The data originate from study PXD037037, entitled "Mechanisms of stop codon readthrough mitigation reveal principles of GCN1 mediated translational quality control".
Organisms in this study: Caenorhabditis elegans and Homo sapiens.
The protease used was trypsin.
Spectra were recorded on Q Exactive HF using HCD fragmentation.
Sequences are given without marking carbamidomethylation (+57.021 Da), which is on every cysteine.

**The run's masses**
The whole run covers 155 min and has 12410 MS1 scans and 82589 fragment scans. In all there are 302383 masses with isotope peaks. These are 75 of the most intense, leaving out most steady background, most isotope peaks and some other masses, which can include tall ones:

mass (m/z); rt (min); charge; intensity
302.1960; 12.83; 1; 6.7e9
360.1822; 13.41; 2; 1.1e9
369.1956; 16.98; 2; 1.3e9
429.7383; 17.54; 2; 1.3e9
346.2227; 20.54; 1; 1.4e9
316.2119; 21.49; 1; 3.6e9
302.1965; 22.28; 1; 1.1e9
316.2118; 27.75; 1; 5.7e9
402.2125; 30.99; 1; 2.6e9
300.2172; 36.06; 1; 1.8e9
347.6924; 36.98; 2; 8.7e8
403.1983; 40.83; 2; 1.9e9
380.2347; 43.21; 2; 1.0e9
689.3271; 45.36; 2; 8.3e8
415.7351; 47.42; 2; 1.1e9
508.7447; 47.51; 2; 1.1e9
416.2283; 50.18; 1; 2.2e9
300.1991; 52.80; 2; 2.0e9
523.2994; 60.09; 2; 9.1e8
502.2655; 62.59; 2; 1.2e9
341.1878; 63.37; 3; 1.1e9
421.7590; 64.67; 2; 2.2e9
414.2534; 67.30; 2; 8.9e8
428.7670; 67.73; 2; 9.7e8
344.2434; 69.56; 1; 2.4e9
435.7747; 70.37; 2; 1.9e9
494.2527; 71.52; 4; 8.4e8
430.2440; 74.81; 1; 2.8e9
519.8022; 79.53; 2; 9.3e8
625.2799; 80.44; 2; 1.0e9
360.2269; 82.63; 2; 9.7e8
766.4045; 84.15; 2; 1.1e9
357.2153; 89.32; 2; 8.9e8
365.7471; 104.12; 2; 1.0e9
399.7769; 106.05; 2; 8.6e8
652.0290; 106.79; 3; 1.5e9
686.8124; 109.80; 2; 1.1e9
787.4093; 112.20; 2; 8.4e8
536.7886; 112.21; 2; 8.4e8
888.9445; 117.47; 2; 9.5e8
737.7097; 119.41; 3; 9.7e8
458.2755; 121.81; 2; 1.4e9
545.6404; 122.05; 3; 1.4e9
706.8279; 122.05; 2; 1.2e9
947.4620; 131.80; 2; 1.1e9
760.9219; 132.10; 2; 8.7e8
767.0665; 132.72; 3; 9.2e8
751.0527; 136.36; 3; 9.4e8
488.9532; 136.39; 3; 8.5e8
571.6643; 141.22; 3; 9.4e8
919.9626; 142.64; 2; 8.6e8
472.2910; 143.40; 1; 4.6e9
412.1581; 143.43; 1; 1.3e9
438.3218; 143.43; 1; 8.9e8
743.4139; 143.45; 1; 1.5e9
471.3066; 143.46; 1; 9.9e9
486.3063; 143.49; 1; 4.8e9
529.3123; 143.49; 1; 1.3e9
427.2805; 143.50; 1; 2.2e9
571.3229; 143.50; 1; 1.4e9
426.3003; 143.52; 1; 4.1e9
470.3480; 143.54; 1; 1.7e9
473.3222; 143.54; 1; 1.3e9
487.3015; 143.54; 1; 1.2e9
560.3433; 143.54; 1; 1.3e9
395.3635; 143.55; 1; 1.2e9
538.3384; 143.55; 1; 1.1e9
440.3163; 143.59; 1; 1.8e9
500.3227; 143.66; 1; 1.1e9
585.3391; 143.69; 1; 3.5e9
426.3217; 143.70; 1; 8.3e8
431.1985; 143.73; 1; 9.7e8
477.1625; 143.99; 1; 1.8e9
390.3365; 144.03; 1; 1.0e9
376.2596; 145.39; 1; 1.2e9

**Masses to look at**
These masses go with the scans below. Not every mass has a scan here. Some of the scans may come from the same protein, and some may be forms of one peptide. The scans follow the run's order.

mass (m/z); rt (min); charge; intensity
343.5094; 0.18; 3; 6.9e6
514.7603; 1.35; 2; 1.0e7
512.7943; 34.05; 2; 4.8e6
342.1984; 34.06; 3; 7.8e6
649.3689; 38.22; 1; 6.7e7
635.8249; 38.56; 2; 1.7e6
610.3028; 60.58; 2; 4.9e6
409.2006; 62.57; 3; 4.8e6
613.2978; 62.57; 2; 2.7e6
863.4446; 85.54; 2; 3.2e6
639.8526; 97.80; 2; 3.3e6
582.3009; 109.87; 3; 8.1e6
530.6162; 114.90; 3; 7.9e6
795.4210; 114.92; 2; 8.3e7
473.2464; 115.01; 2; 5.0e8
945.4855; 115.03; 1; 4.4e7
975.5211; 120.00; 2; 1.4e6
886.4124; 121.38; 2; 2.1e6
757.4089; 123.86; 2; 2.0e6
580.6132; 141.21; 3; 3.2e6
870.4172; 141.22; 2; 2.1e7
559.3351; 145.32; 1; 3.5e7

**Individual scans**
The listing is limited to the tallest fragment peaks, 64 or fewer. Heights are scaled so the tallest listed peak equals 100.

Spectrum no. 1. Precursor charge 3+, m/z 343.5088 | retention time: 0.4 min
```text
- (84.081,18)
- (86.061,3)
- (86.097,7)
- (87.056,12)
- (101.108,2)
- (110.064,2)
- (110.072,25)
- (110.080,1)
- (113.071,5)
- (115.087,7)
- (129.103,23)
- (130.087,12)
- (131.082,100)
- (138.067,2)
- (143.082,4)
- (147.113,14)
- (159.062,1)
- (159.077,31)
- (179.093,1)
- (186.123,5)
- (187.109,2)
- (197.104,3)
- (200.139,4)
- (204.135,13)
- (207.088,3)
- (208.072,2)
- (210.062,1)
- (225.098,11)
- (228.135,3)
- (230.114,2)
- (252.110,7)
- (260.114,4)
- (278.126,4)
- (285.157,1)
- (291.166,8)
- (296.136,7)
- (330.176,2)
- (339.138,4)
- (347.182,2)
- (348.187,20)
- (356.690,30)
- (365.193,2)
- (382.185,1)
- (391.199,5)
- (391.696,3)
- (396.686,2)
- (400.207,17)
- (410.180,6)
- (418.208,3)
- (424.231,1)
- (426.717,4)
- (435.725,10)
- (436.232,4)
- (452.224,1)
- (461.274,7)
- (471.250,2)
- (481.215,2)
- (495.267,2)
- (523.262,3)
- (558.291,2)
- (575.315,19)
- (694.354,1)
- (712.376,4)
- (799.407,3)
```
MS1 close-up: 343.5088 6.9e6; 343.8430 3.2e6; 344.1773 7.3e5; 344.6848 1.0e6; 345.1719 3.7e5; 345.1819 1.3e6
Peak assignments:
147.113 y1 +K
204.135 y2 +G
291.166 y3 +S
348.187 y4 +G
461.274 y5 +I
575.315 y6 +N
712.376 y7 +H
356.690 y7++
799.407 y8 +S
400.207 y8++
435.725 y9++ +A
159.077 b2 +SA
230.114 b3 +A
129.103 y1-H2O
130.087 y1-NH3
186.123 y2-H2O
187.109 y2-NH3
330.176 y4-H2O
558.291 y6-NH3
391.199 y8-H2O++
391.696 y8-NH3++
426.717 y9-H2O++
131.082 a2
115.087 int AA-CO
143.082 int AA
197.104 int SH-CO
200.139 int NI-CO
207.088 int SH-H2O
225.098 int SH
228.135 int NI
252.110 int HN
278.126 int ASH-H2O
285.157 int NIG
296.136 int ASH
365.193 int HNI
410.180 int ASHN
452.224 int SHNI
84.081 K-NH3 immonium
86.097 L/I immonium
87.056 N immonium
101.108 K immonium
110.072 H immonium
Possible sequences:
1. SAASHNIGSGK (99%)

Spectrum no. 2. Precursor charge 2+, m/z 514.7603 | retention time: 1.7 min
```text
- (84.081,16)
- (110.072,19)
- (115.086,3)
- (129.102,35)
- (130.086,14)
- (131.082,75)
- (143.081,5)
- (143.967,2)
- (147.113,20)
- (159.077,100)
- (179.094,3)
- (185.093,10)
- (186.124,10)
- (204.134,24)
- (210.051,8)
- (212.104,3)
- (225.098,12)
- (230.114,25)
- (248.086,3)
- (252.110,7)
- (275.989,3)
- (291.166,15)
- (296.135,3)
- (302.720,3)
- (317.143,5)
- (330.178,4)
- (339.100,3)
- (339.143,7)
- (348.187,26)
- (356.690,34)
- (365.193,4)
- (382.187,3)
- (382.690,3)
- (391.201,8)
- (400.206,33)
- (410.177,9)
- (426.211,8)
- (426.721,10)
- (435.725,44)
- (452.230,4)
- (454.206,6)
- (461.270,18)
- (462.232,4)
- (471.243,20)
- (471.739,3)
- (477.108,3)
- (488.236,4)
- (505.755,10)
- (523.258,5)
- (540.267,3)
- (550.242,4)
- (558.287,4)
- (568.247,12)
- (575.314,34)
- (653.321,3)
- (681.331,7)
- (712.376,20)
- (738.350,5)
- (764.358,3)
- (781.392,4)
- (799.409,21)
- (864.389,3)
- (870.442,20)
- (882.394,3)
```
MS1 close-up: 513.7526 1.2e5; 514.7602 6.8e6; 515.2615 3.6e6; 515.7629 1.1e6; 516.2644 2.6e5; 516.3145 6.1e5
Same neutral mass as scan 1, in a different charge state. Recurring here: that scan's y4, y5, y6, y7, y7++, y8, y8++ and y9++.
Peak assignments:
147.113 y1 +K
204.134 y2 +G
291.166 y3 +S
348.187 y4 +G
461.270 y5 +I
575.314 y6 +N
712.376 y7 +H
356.690 y7++
799.409 y8 +S
400.206 y8++
870.442 y9 +A
435.725 y9++
471.243 y10++ +A
159.077 b2 +SA
230.114 b3 +A
317.143 b4 +S
454.206 b5 +H
568.247 b6 +N
681.331 b7 +I
738.350 b8 +G
129.102 y1-H2O
130.086 y1-NH3
186.124 y2-H2O
330.178 y4-H2O
558.287 y6-NH3
781.392 y8-H2O
391.201 y8-H2O++
426.721 y9-H2O++
462.232 y10-H2O++
212.104 b3-H2O
550.242 b6-H2O
864.389 b10-H2O
131.082 a2
426.211 a5
505.755 p-H2O++
115.086 int AA-CO
143.081 int AA
225.098 int SH
252.110 int HN
296.135 int ASH
339.143 int SHN
365.193 int HNI
410.177 int ASHN
84.081 K-NH3 immonium
110.072 H immonium
Possible sequences:
1. SAASHNIGSGK (99%)

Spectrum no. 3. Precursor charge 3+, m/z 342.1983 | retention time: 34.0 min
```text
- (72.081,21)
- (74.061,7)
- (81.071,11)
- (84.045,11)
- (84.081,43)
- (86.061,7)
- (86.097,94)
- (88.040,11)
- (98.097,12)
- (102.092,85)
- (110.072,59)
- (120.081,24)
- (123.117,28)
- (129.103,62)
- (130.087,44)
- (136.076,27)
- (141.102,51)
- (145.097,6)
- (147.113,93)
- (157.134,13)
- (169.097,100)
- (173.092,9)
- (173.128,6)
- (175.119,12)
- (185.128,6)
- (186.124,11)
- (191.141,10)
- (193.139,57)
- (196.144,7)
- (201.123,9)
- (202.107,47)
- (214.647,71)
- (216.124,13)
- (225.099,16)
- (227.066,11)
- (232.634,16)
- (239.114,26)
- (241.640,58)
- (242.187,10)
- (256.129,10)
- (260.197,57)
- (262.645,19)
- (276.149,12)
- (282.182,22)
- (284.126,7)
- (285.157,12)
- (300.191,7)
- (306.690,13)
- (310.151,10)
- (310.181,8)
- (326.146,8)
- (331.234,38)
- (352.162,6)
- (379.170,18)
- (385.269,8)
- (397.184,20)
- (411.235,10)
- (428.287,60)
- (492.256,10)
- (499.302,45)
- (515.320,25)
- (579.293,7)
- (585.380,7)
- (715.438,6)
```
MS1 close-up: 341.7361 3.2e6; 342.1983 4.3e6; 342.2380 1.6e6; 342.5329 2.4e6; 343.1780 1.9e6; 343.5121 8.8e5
Peak assignments:
147.113 y1 +K
74.061 y1++
260.197 y2 +L
331.234 y3 +A
428.287 y4 +P
214.647 y4++
515.320 y5 +S
715.438 y7 +SL
173.092 b2 +AT
310.151 b3 +H
397.184 b4 +S
129.103 y1-H2O
130.087 y1-NH3
242.187 y2-H2O
379.170 b4-H2O
492.256 b5-H2O
579.293 b6-H2O
145.097 a2
256.129 int SPA
282.182 int PAL
326.146 int THS
84.081 K-NH3 immonium
86.097 L/I immonium
110.072 H immonium
Possible sequences:
1. ATHSLSPALK (99%)

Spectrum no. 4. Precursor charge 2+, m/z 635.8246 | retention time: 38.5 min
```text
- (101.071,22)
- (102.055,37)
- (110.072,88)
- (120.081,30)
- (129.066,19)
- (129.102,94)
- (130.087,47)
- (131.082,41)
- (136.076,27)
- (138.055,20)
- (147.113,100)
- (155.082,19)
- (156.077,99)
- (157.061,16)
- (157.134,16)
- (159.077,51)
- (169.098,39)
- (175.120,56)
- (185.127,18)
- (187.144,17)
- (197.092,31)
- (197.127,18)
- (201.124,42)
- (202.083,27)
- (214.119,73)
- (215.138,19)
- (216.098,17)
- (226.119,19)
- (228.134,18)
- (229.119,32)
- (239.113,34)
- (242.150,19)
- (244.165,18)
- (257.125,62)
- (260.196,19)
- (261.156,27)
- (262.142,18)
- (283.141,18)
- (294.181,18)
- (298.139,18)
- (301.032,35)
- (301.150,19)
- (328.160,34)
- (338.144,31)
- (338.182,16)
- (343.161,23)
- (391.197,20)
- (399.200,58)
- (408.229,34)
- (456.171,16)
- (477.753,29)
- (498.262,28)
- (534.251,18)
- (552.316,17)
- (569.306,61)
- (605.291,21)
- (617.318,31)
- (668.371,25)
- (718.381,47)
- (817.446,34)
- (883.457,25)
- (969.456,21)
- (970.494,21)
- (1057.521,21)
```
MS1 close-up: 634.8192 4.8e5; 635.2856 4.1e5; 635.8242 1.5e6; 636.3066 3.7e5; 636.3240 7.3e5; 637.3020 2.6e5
Peak assignments:
156.077 y1 +H
257.125 y2 +T
328.160 y3 +A
399.200 y4 +A
498.262 y5 +V
569.306 y6 +A
668.371 y7 +V
883.457 y9 +SQ
970.494 y10 +S
1057.521 y11 +S
214.119 b2 +VN
301.150 b3 +S
239.113 y2-H2O
197.092 b2-NH3
283.141 b3-H2O
242.150 int AVA
101.071 Q immonium
110.072 H immonium
Possible sequences:
1. VNSSSQVAVAATH (99%)

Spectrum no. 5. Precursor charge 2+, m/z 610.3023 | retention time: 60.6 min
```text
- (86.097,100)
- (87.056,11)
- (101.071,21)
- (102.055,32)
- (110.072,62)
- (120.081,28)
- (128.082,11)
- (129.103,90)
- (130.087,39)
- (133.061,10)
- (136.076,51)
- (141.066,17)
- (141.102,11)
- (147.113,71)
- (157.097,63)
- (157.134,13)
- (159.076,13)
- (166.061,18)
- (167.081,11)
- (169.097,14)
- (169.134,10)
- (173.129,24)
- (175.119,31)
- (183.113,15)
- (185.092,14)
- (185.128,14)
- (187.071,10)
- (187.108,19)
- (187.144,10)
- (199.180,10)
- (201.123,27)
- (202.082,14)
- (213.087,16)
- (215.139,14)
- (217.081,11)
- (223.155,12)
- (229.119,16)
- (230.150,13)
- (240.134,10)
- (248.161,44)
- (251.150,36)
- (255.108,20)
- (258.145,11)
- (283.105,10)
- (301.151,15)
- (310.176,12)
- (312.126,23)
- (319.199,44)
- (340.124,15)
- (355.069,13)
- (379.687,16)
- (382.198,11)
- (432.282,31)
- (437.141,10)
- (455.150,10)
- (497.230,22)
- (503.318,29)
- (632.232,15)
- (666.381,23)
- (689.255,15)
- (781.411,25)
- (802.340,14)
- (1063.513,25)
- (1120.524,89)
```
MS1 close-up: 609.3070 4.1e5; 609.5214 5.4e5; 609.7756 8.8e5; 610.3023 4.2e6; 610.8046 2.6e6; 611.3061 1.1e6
Peak assignments:
147.113 y1 +K
248.161 y2 +T
319.199 y3 +A
432.282 y4 +L
503.318 y5 +A
666.381 y6 +Y
781.411 y7 +D
1063.513 y11
1120.524 y12 +G
157.097 b2 +VG
130.087 y1-NH3
230.150 y2-H2O
382.198 y7-H2O++
129.103 a2
157.134 int AL-CO
159.076 int AD-CO
185.128 int AL
187.071 int AD
283.105 int GN[-17.0265]GA
86.097 L/I immonium
136.076 Y immonium
Possible sequences:
1. VGGN[-17.0265]GADYALATK (70%)

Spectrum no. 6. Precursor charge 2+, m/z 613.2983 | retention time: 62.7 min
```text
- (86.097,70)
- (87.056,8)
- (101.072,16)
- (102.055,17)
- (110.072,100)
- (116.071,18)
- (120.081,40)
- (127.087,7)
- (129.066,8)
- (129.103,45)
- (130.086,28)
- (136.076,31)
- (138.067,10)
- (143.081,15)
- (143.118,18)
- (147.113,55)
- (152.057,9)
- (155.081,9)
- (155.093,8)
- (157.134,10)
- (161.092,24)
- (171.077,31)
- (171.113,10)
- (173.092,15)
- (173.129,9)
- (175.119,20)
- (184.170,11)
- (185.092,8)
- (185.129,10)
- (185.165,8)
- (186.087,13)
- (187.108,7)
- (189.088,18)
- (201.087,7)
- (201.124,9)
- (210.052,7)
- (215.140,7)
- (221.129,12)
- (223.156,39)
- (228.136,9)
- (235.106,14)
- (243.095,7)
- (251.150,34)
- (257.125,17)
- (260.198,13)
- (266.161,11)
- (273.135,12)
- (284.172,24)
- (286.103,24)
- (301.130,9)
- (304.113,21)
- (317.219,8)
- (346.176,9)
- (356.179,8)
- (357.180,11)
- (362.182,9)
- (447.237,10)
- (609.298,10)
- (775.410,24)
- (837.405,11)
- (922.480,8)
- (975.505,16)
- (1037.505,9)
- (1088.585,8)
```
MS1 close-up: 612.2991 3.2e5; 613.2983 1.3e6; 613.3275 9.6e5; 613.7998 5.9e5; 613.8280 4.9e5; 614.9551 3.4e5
Peak assignments:
147.113 y1 +K
284.172 y2 +H
447.237 y3 +Y
775.410 y7
922.480 y8 +F
1037.505 y9 +D
189.088 b2 +ST
304.113 b3 +D
129.103 y1-H2O
130.086 y1-NH3
266.161 y2-H2O
171.077 b2-H2O
286.103 b3-H2O
161.092 a2
101.072 int GA-CO
129.066 int GA
173.129 int SL-CO
201.124 int SL
273.135 int YH-CO
301.130 int YH
86.097 L/I immonium
110.072 H immonium
120.081 F immonium
136.076 Y immonium
Possible sequences:
1. STDFGASLYHK (99%)

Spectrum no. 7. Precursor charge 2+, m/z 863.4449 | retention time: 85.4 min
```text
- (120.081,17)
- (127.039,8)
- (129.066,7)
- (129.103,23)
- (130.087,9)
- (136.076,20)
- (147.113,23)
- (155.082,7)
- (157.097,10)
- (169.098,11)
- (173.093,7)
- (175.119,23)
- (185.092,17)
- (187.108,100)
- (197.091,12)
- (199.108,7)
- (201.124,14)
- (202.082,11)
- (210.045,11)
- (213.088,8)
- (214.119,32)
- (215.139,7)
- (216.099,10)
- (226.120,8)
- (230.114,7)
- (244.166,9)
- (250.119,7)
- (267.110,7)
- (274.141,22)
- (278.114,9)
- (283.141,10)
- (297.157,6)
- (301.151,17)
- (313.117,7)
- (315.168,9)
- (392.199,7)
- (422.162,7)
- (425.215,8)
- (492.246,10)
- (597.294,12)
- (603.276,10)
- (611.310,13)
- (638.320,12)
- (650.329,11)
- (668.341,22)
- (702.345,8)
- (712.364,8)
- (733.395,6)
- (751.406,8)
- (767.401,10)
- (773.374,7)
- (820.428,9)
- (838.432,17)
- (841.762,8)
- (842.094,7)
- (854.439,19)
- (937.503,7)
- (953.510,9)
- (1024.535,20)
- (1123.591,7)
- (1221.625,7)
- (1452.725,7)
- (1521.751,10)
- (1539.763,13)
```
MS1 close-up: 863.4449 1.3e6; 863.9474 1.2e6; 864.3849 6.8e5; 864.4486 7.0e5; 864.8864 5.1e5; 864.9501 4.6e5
Against scan 4, the neutral mass is about 455.24 Da heavier. Shared peaks include that scan's b2 and b3. Shifted by that mass: scan 4's y1 to 611.310 (y6 here), y2 to 712.364 (y7 here), y4 to 854.439 (y9 here), y5 to 953.510 (y10 here), y6 to 1024.535 (y11 here).
Peak assignments:
187.108 y2 +PA
274.141 y3 +S
611.310 y6 +HSL
712.364 y7 +T
854.439 y9 +AA
953.510 y10 +V
1024.535 y11 +A
1123.591 y12 +V
214.119 b2 +VN
301.151 b3 +S
603.276 b6 +SSQ
702.345 b7 +V
773.374 b8 +A
1452.725 b15
1539.763 b16 +S
169.098 y2-H2O
197.091 b2-NH3
283.141 b3-H2O
1521.751 b16-H2O
155.082 int AT-H2O
157.097 int SP-CO
173.093 int AT
185.092 int SP
201.124 int SL
202.082 int NS
216.099 int SQ
297.157 int SQV-H2O
315.168 int SQV
425.215 int HSLS
Possible sequences:
1. VNSSSQVAVAATHSLSPA (99%)

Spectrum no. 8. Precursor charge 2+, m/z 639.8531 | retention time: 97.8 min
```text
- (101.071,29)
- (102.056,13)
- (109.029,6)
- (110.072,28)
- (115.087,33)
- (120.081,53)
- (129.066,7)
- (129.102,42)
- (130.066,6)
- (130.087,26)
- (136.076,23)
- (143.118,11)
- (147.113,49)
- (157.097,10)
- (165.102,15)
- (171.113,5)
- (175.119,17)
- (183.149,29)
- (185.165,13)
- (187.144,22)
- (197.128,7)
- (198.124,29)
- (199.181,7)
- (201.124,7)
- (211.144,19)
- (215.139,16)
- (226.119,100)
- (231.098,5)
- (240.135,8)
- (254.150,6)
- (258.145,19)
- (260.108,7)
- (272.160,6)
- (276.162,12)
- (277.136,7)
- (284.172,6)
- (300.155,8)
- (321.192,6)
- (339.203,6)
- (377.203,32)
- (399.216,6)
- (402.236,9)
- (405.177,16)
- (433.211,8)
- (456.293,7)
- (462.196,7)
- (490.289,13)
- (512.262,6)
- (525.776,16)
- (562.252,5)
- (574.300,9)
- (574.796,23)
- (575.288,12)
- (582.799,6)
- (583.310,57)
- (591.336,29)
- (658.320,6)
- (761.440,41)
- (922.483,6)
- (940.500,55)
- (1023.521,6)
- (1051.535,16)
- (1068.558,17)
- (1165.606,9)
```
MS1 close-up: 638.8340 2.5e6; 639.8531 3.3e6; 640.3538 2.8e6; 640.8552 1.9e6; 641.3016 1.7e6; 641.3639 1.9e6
Peak assignments: nothing assigned
Possible sequences: none found

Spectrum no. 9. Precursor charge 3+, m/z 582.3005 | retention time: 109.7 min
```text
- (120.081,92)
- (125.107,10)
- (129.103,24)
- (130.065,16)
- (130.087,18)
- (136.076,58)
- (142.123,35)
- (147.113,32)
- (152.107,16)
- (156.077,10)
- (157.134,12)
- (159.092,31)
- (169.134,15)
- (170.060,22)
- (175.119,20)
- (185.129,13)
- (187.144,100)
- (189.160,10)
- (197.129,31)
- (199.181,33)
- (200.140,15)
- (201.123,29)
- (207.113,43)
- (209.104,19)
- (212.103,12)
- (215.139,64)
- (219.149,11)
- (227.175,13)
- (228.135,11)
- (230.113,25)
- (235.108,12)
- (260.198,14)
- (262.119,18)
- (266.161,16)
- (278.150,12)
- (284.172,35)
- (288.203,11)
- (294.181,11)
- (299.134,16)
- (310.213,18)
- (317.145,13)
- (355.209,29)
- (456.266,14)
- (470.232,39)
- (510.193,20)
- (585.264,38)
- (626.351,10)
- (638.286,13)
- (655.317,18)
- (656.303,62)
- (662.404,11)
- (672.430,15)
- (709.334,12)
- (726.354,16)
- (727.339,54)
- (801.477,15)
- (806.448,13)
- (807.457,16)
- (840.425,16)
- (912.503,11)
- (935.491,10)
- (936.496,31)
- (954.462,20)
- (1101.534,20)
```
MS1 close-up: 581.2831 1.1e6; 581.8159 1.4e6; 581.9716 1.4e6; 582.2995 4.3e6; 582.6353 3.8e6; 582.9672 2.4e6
Peak assignments:
147.113 y1 +K
284.172 y2 +H
355.209 y3 +A
470.232 y4 +D
585.264 y5 +N[+0.9840]
656.303 y6 +A
727.339 y7 +A
840.425 y8 +L
954.462 y9 +N
1101.534 y10 +F
709.334 y13++ +STQ
215.139 b2 +LT
129.103 y1-H2O
130.087 y1-NH3
266.161 y2-H2O
638.286 y6-H2O
197.129 b2-H2O
310.213 b3-H2O
626.351 b6-H2O
187.144 a2
157.134 int LA-CO
185.129 int LA
200.140 int NL-CO
201.123 int LS
209.104 int AH
212.103 int TQ-H2O
228.135 int NL
230.113 int TQ
262.119 int FN
299.134 int STQ-H2O
317.145 int STQ
120.081 F immonium
Possible sequences:
1. LTLSTQFNLAAN[+0.9840]DAHK (99%)

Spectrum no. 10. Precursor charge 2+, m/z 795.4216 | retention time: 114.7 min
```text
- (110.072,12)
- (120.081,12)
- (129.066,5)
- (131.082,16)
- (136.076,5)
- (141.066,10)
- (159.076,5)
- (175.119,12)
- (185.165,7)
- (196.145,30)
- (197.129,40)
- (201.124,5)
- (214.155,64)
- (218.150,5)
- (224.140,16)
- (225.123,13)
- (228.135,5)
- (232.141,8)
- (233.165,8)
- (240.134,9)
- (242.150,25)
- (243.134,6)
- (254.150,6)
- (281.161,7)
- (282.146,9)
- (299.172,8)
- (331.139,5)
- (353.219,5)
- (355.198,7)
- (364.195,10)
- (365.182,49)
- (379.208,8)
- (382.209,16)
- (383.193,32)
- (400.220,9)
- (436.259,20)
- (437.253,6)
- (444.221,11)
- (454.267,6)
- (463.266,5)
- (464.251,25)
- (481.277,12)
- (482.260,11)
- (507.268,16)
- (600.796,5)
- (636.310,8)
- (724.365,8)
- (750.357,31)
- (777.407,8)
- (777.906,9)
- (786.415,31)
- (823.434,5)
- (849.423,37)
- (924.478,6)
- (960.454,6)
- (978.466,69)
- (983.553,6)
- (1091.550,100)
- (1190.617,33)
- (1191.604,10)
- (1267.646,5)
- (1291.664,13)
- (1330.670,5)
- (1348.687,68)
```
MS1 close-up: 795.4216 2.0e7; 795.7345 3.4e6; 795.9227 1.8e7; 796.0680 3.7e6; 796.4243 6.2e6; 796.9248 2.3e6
Peak assignments:
175.119 y1 +R
232.141 y2 +G
379.208 y3 +F
507.268 y4 +Q
636.310 y5 +E
750.357 y6 +N
849.423 y7 +V
978.466 y8 +E
1091.550 y9 +I
1190.617 y10 +V
1291.664 y11 +T
1348.687 y12 +G
242.150 b2 +QL
299.172 b3 +G
400.220 b4 +T
960.454 y8-H2O
1330.670 y12-H2O
224.140 b2-H2O
225.123 b2-NH3
281.161 b3-H2O
282.146 b3-NH3
382.209 b4-H2O
383.193 b4-NH3
481.277 b5-H2O
482.260 b5-NH3
214.155 a2
786.415 p-H2O++
131.082 int GT-CO
141.066 int GT-H2O
159.076 int GT
201.124 int TV
243.134 int IE
120.081 F immonium
Possible sequences:
1. QLGTVIEVNEQFGR (99%)

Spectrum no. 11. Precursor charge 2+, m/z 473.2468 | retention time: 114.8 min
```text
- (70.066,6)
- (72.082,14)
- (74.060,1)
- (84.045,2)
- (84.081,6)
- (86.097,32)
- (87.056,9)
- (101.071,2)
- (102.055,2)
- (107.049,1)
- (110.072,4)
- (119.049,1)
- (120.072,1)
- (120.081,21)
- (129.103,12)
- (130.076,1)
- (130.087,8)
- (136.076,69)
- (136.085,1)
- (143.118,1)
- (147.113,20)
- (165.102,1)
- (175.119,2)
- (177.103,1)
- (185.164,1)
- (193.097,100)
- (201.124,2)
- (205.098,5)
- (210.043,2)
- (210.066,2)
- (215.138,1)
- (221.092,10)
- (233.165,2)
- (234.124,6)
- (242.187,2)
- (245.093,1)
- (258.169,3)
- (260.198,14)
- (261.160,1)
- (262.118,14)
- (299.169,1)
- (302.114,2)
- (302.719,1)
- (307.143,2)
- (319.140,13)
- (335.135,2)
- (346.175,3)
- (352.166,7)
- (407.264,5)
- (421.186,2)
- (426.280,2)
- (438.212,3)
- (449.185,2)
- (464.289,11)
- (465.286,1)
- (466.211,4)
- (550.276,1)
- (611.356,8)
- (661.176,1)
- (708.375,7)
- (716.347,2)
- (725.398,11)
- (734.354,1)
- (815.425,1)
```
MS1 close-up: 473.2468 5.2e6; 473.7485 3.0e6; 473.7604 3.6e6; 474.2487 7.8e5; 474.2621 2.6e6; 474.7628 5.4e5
Peak assignments:
147.113 y1 +K
260.198 y2 +L
407.264 y3 +F
464.289 y4 +G
611.356 y5 +F
725.398 y6 +N
221.092 b2 +GY
335.135 b3 +N
129.103 y1-H2O
130.087 y1-NH3
242.187 y2-H2O
708.375 y6-NH3
193.097 a2
307.143 a3
177.103 int FG-CO
205.098 int FG
233.165 int FL-CO
234.124 int NF-CO
261.160 int FL
262.118 int NF
319.140 int NFG
352.166 int FGF
466.211 int NFGF
84.081 K-NH3 immonium
86.097 L/I immonium
87.056 N immonium
120.081 F immonium
136.076 Y immonium
Possible sequences:
1. GYNFGFLK (99%)

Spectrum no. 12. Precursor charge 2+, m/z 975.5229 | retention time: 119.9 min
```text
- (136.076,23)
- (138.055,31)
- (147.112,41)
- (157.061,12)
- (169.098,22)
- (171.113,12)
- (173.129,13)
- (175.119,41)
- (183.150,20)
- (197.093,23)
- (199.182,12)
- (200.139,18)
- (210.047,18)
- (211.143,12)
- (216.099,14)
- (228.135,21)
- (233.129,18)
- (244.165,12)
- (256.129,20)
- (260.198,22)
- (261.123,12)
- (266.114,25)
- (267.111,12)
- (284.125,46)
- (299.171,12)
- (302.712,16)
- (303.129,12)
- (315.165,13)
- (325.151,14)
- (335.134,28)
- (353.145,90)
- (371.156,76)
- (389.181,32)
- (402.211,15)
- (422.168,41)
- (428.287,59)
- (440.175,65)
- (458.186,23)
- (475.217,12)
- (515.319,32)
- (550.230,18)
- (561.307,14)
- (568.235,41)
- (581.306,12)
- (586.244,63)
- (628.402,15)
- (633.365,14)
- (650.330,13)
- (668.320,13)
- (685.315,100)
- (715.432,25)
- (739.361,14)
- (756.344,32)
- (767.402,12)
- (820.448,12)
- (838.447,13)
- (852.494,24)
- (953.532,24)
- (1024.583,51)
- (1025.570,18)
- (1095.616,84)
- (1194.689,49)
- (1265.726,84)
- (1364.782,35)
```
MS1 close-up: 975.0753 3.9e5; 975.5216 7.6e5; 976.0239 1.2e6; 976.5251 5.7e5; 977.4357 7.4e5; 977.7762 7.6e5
Against scan 3, the neutral mass is about 925.46 Da heavier. Recurring here: that scan's y1, y2, y4, y5 and y7.
Peak assignments:
147.112 y1 +K
260.198 y2 +L
428.287 y4 +PA
515.319 y5 +S
628.402 y6 +L
715.432 y7 +S
852.494 y8 +H
953.532 y9 +T
1024.583 y10 +A
1095.616 y11 +A
1194.689 y12 +V
1265.726 y13 +A
633.365 y13++
1364.782 y14 +V
197.093 b2 +VN[-17.0265]
284.125 b3 +S
371.156 b4 +S
458.186 b5 +S
586.244 b6 +Q
685.315 b7 +V
756.344 b8 +A
266.114 b3-H2O
353.145 b4-H2O
440.175 b5-H2O
568.235 b6-H2O
169.098 a2
256.129 a3
171.113 int VA
200.139 int QV-CO
216.099 int SQ
228.135 int QV
299.171 int QVA
303.129 int SSQ
315.165 int SQV
Possible sequences:
1. VN[-17.0265]SSSQVAVAATHSLSPALK (75%)

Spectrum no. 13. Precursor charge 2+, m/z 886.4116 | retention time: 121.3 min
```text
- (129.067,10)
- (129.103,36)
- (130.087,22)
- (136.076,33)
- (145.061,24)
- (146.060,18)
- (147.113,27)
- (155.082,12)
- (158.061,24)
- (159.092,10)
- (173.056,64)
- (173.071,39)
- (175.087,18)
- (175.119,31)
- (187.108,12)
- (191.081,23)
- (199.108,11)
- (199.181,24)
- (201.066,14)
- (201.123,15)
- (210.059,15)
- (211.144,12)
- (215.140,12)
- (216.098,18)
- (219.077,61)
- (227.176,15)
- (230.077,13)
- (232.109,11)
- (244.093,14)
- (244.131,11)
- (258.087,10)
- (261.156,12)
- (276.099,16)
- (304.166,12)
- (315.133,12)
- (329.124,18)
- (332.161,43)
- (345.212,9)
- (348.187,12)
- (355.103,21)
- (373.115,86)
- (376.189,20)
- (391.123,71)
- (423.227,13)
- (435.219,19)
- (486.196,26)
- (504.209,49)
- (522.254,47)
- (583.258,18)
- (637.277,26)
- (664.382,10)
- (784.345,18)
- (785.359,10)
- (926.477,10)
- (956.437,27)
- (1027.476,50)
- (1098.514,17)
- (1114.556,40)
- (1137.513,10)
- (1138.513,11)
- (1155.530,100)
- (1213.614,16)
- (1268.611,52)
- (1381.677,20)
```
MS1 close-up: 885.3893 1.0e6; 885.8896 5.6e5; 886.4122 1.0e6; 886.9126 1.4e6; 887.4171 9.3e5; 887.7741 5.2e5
Peak assignments:
147.113 y1 +K
261.156 y2 +N
348.187 y3 +S
435.219 y4 +S
522.254 y5 +S
637.277 y6 +D
784.345 y7 +F
956.437 y9 +AT
1027.476 y10 +A
1098.514 y11 +A
1155.530 y12 +G
1268.611 y13 +I
1381.677 y14 +L
173.056 b2 +DG
391.123 b3 +W[+31.9898]
504.209 b4 +L
129.103 y1-H2O
130.087 y1-NH3
244.131 y2-NH3
1137.513 y12-H2O
1138.513 y12-NH3
373.115 b3-H2O
486.196 b4-H2O
145.061 a2
129.067 int GA
199.181 int LI-CO
227.176 int LI
276.099 int GW[+31.9898]
304.166 int W[+31.9898]L-CO
332.161 int W[+31.9898]L
159.092 W immonium
Possible sequences:
1. DGW[+31.9898]LIGAAATFDSSSNK (90%)

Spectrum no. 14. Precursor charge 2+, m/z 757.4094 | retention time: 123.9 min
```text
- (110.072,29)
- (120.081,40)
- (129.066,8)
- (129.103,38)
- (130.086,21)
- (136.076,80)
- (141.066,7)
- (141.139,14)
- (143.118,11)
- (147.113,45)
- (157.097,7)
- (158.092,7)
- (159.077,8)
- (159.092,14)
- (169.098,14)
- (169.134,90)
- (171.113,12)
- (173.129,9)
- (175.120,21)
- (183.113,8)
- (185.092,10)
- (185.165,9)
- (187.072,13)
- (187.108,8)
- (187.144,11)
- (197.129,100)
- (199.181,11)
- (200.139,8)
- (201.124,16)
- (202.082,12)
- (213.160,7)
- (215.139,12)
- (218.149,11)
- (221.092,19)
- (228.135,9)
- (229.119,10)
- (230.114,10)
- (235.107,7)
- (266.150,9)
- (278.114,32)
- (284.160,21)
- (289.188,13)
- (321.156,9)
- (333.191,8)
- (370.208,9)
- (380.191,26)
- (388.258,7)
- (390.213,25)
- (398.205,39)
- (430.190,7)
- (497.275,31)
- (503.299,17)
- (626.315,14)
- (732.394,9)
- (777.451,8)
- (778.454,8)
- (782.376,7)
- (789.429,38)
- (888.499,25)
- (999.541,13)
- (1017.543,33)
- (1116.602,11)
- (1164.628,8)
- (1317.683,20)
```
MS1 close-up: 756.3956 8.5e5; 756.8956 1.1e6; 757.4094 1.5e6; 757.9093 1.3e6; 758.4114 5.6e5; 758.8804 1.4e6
Peak assignments:
147.113 y1 +K
333.191 y2 +W
390.213 y3 +G
503.299 y4 +L
732.394 y6 +TQ
789.429 y7 +G
888.499 y8 +V
1017.543 y9 +E
1116.602 y10 +V
1317.683 y12 +SN
197.129 b2 +[+26.0157]-VA
284.160 b3 +S
398.205 b4 +N
497.275 b5 +V
626.315 b6 +E
129.103 y1-H2O
130.086 y1-NH3
999.541 y9-H2O
266.150 b3-H2O
380.191 b4-H2O
169.134 a2
370.208 a4
141.066 int AS-H2O
143.118 int LG-CO
157.097 int VG
159.077 int AS
171.113 int LG
201.124 int VE-CO
202.082 int SN
229.119 int VE
230.114 int TQ
159.092 W immonium
Possible sequences:
1. [+26.0157]-VASNVEVGTQLGWK (90%)

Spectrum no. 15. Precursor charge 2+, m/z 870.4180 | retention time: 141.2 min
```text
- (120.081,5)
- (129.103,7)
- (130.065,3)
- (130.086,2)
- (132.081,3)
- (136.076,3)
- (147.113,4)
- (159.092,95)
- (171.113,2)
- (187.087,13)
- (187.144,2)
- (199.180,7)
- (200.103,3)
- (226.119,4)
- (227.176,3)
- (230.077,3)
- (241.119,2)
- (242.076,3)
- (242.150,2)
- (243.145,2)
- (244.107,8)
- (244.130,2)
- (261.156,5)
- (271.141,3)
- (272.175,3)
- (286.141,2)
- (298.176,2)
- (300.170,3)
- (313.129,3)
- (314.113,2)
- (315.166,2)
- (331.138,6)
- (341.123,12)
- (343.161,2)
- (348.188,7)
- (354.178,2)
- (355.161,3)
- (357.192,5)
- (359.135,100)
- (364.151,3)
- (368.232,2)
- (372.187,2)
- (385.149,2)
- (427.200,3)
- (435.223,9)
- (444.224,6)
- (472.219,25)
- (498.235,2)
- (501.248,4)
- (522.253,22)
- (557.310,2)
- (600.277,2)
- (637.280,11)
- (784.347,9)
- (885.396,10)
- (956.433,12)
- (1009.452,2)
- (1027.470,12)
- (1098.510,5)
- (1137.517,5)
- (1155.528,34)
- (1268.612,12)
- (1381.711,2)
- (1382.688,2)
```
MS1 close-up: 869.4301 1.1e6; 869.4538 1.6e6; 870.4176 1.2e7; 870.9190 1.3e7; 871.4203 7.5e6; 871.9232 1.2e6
Against scan 13, the neutral mass is about 31.99 Da lighter. Shared peaks include scan 13's y5, y6, y7, y9, y10, y11, y12 and y13. Moved by the same mass: that scan's b3 to 359.135, b4 to 472.219.
Peak assignments:
147.113 y1 +K
261.156 y2 +N
348.188 y3 +S
435.223 y4 +S
522.253 y5 +S
637.280 y6 +D
784.347 y7 +F
885.396 y8 +T
956.433 y9 +A
1027.470 y10 +A
1098.510 y11 +A
1155.528 y12 +G
1268.612 y13 +I
359.135 b3 +DGW
472.219 b4 +L
129.103 y1-H2O
130.086 y1-NH3
243.145 y2-H2O
244.130 y2-NH3
1009.452 y10-H2O
1137.517 y12-H2O
341.123 b3-H2O
331.138 a3
444.224 a4
171.113 int IG
199.180 int LI-CO
200.103 int GAA
227.176 int LI
242.150 int IGA
244.107 int GW
271.141 int GAAA
272.175 int WL-CO
300.170 int WL
315.166 int AAAT
357.192 int GWL
364.151 int TFD
120.081 F immonium
159.092 W immonium
Possible sequences:
1. DGWLIGAAATFDSSSNK (99%)

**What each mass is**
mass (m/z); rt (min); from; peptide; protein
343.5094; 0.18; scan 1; SAASHNIGSGK; vdac-1
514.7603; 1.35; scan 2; SAASHNIGSGK; vdac-1
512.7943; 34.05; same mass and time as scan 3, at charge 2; ATHSLSPALK; vdac-1
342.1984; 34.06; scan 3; ATHSLSPALK; vdac-1
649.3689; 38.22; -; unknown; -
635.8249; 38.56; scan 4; VNSSSQVAVAATH; vdac-1
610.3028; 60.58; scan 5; VGGN[-17.0265]GADYALATK (uncertain); vdac-1, if the peptide is right
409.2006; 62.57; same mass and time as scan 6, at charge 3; STDFGASLYHK; vdac-1
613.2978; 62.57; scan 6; STDFGASLYHK; vdac-1
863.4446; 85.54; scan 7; VNSSSQVAVAATHSLSPA; vdac-1
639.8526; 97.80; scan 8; unknown; -
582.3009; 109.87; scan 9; LTLSTQFNLAAN[+0.9840]DAHK; vdac-1
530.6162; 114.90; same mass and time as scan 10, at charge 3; QLGTVIEVNEQFGR; vdac-1
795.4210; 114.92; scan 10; QLGTVIEVNEQFGR; vdac-1
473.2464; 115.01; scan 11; GYNFGFLK; vdac-1
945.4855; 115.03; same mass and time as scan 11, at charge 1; GYNFGFLK; vdac-1
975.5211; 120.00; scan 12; VN[-17.0265]SSSQVAVAATHSLSPALK (uncertain); vdac-1, if the peptide is right
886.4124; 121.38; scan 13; DGW[+31.9898]LIGAAATFDSSSNK; vdac-1
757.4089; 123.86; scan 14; [+26.0157]-VASNVEVGTQLGWK; vdac-1
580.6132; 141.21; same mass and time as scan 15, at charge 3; DGWLIGAAATFDSSSNK; vdac-1
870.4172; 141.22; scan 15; DGWLIGAAATFDSSSNK; vdac-1
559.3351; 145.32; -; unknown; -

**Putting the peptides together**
- Scans 1, 2, 3, 4, 6, 7, 9, 10, 11, 13, 14 and 15: 10 peptides of Probable voltage-dependent anion-selective channel (vdac-1, Q21752). These scans cover residues 20-27, 44-54, 81-94, 147-163, 187-211 and 237-272 of its 283 residues. Scans 5 and 12 may belong here too.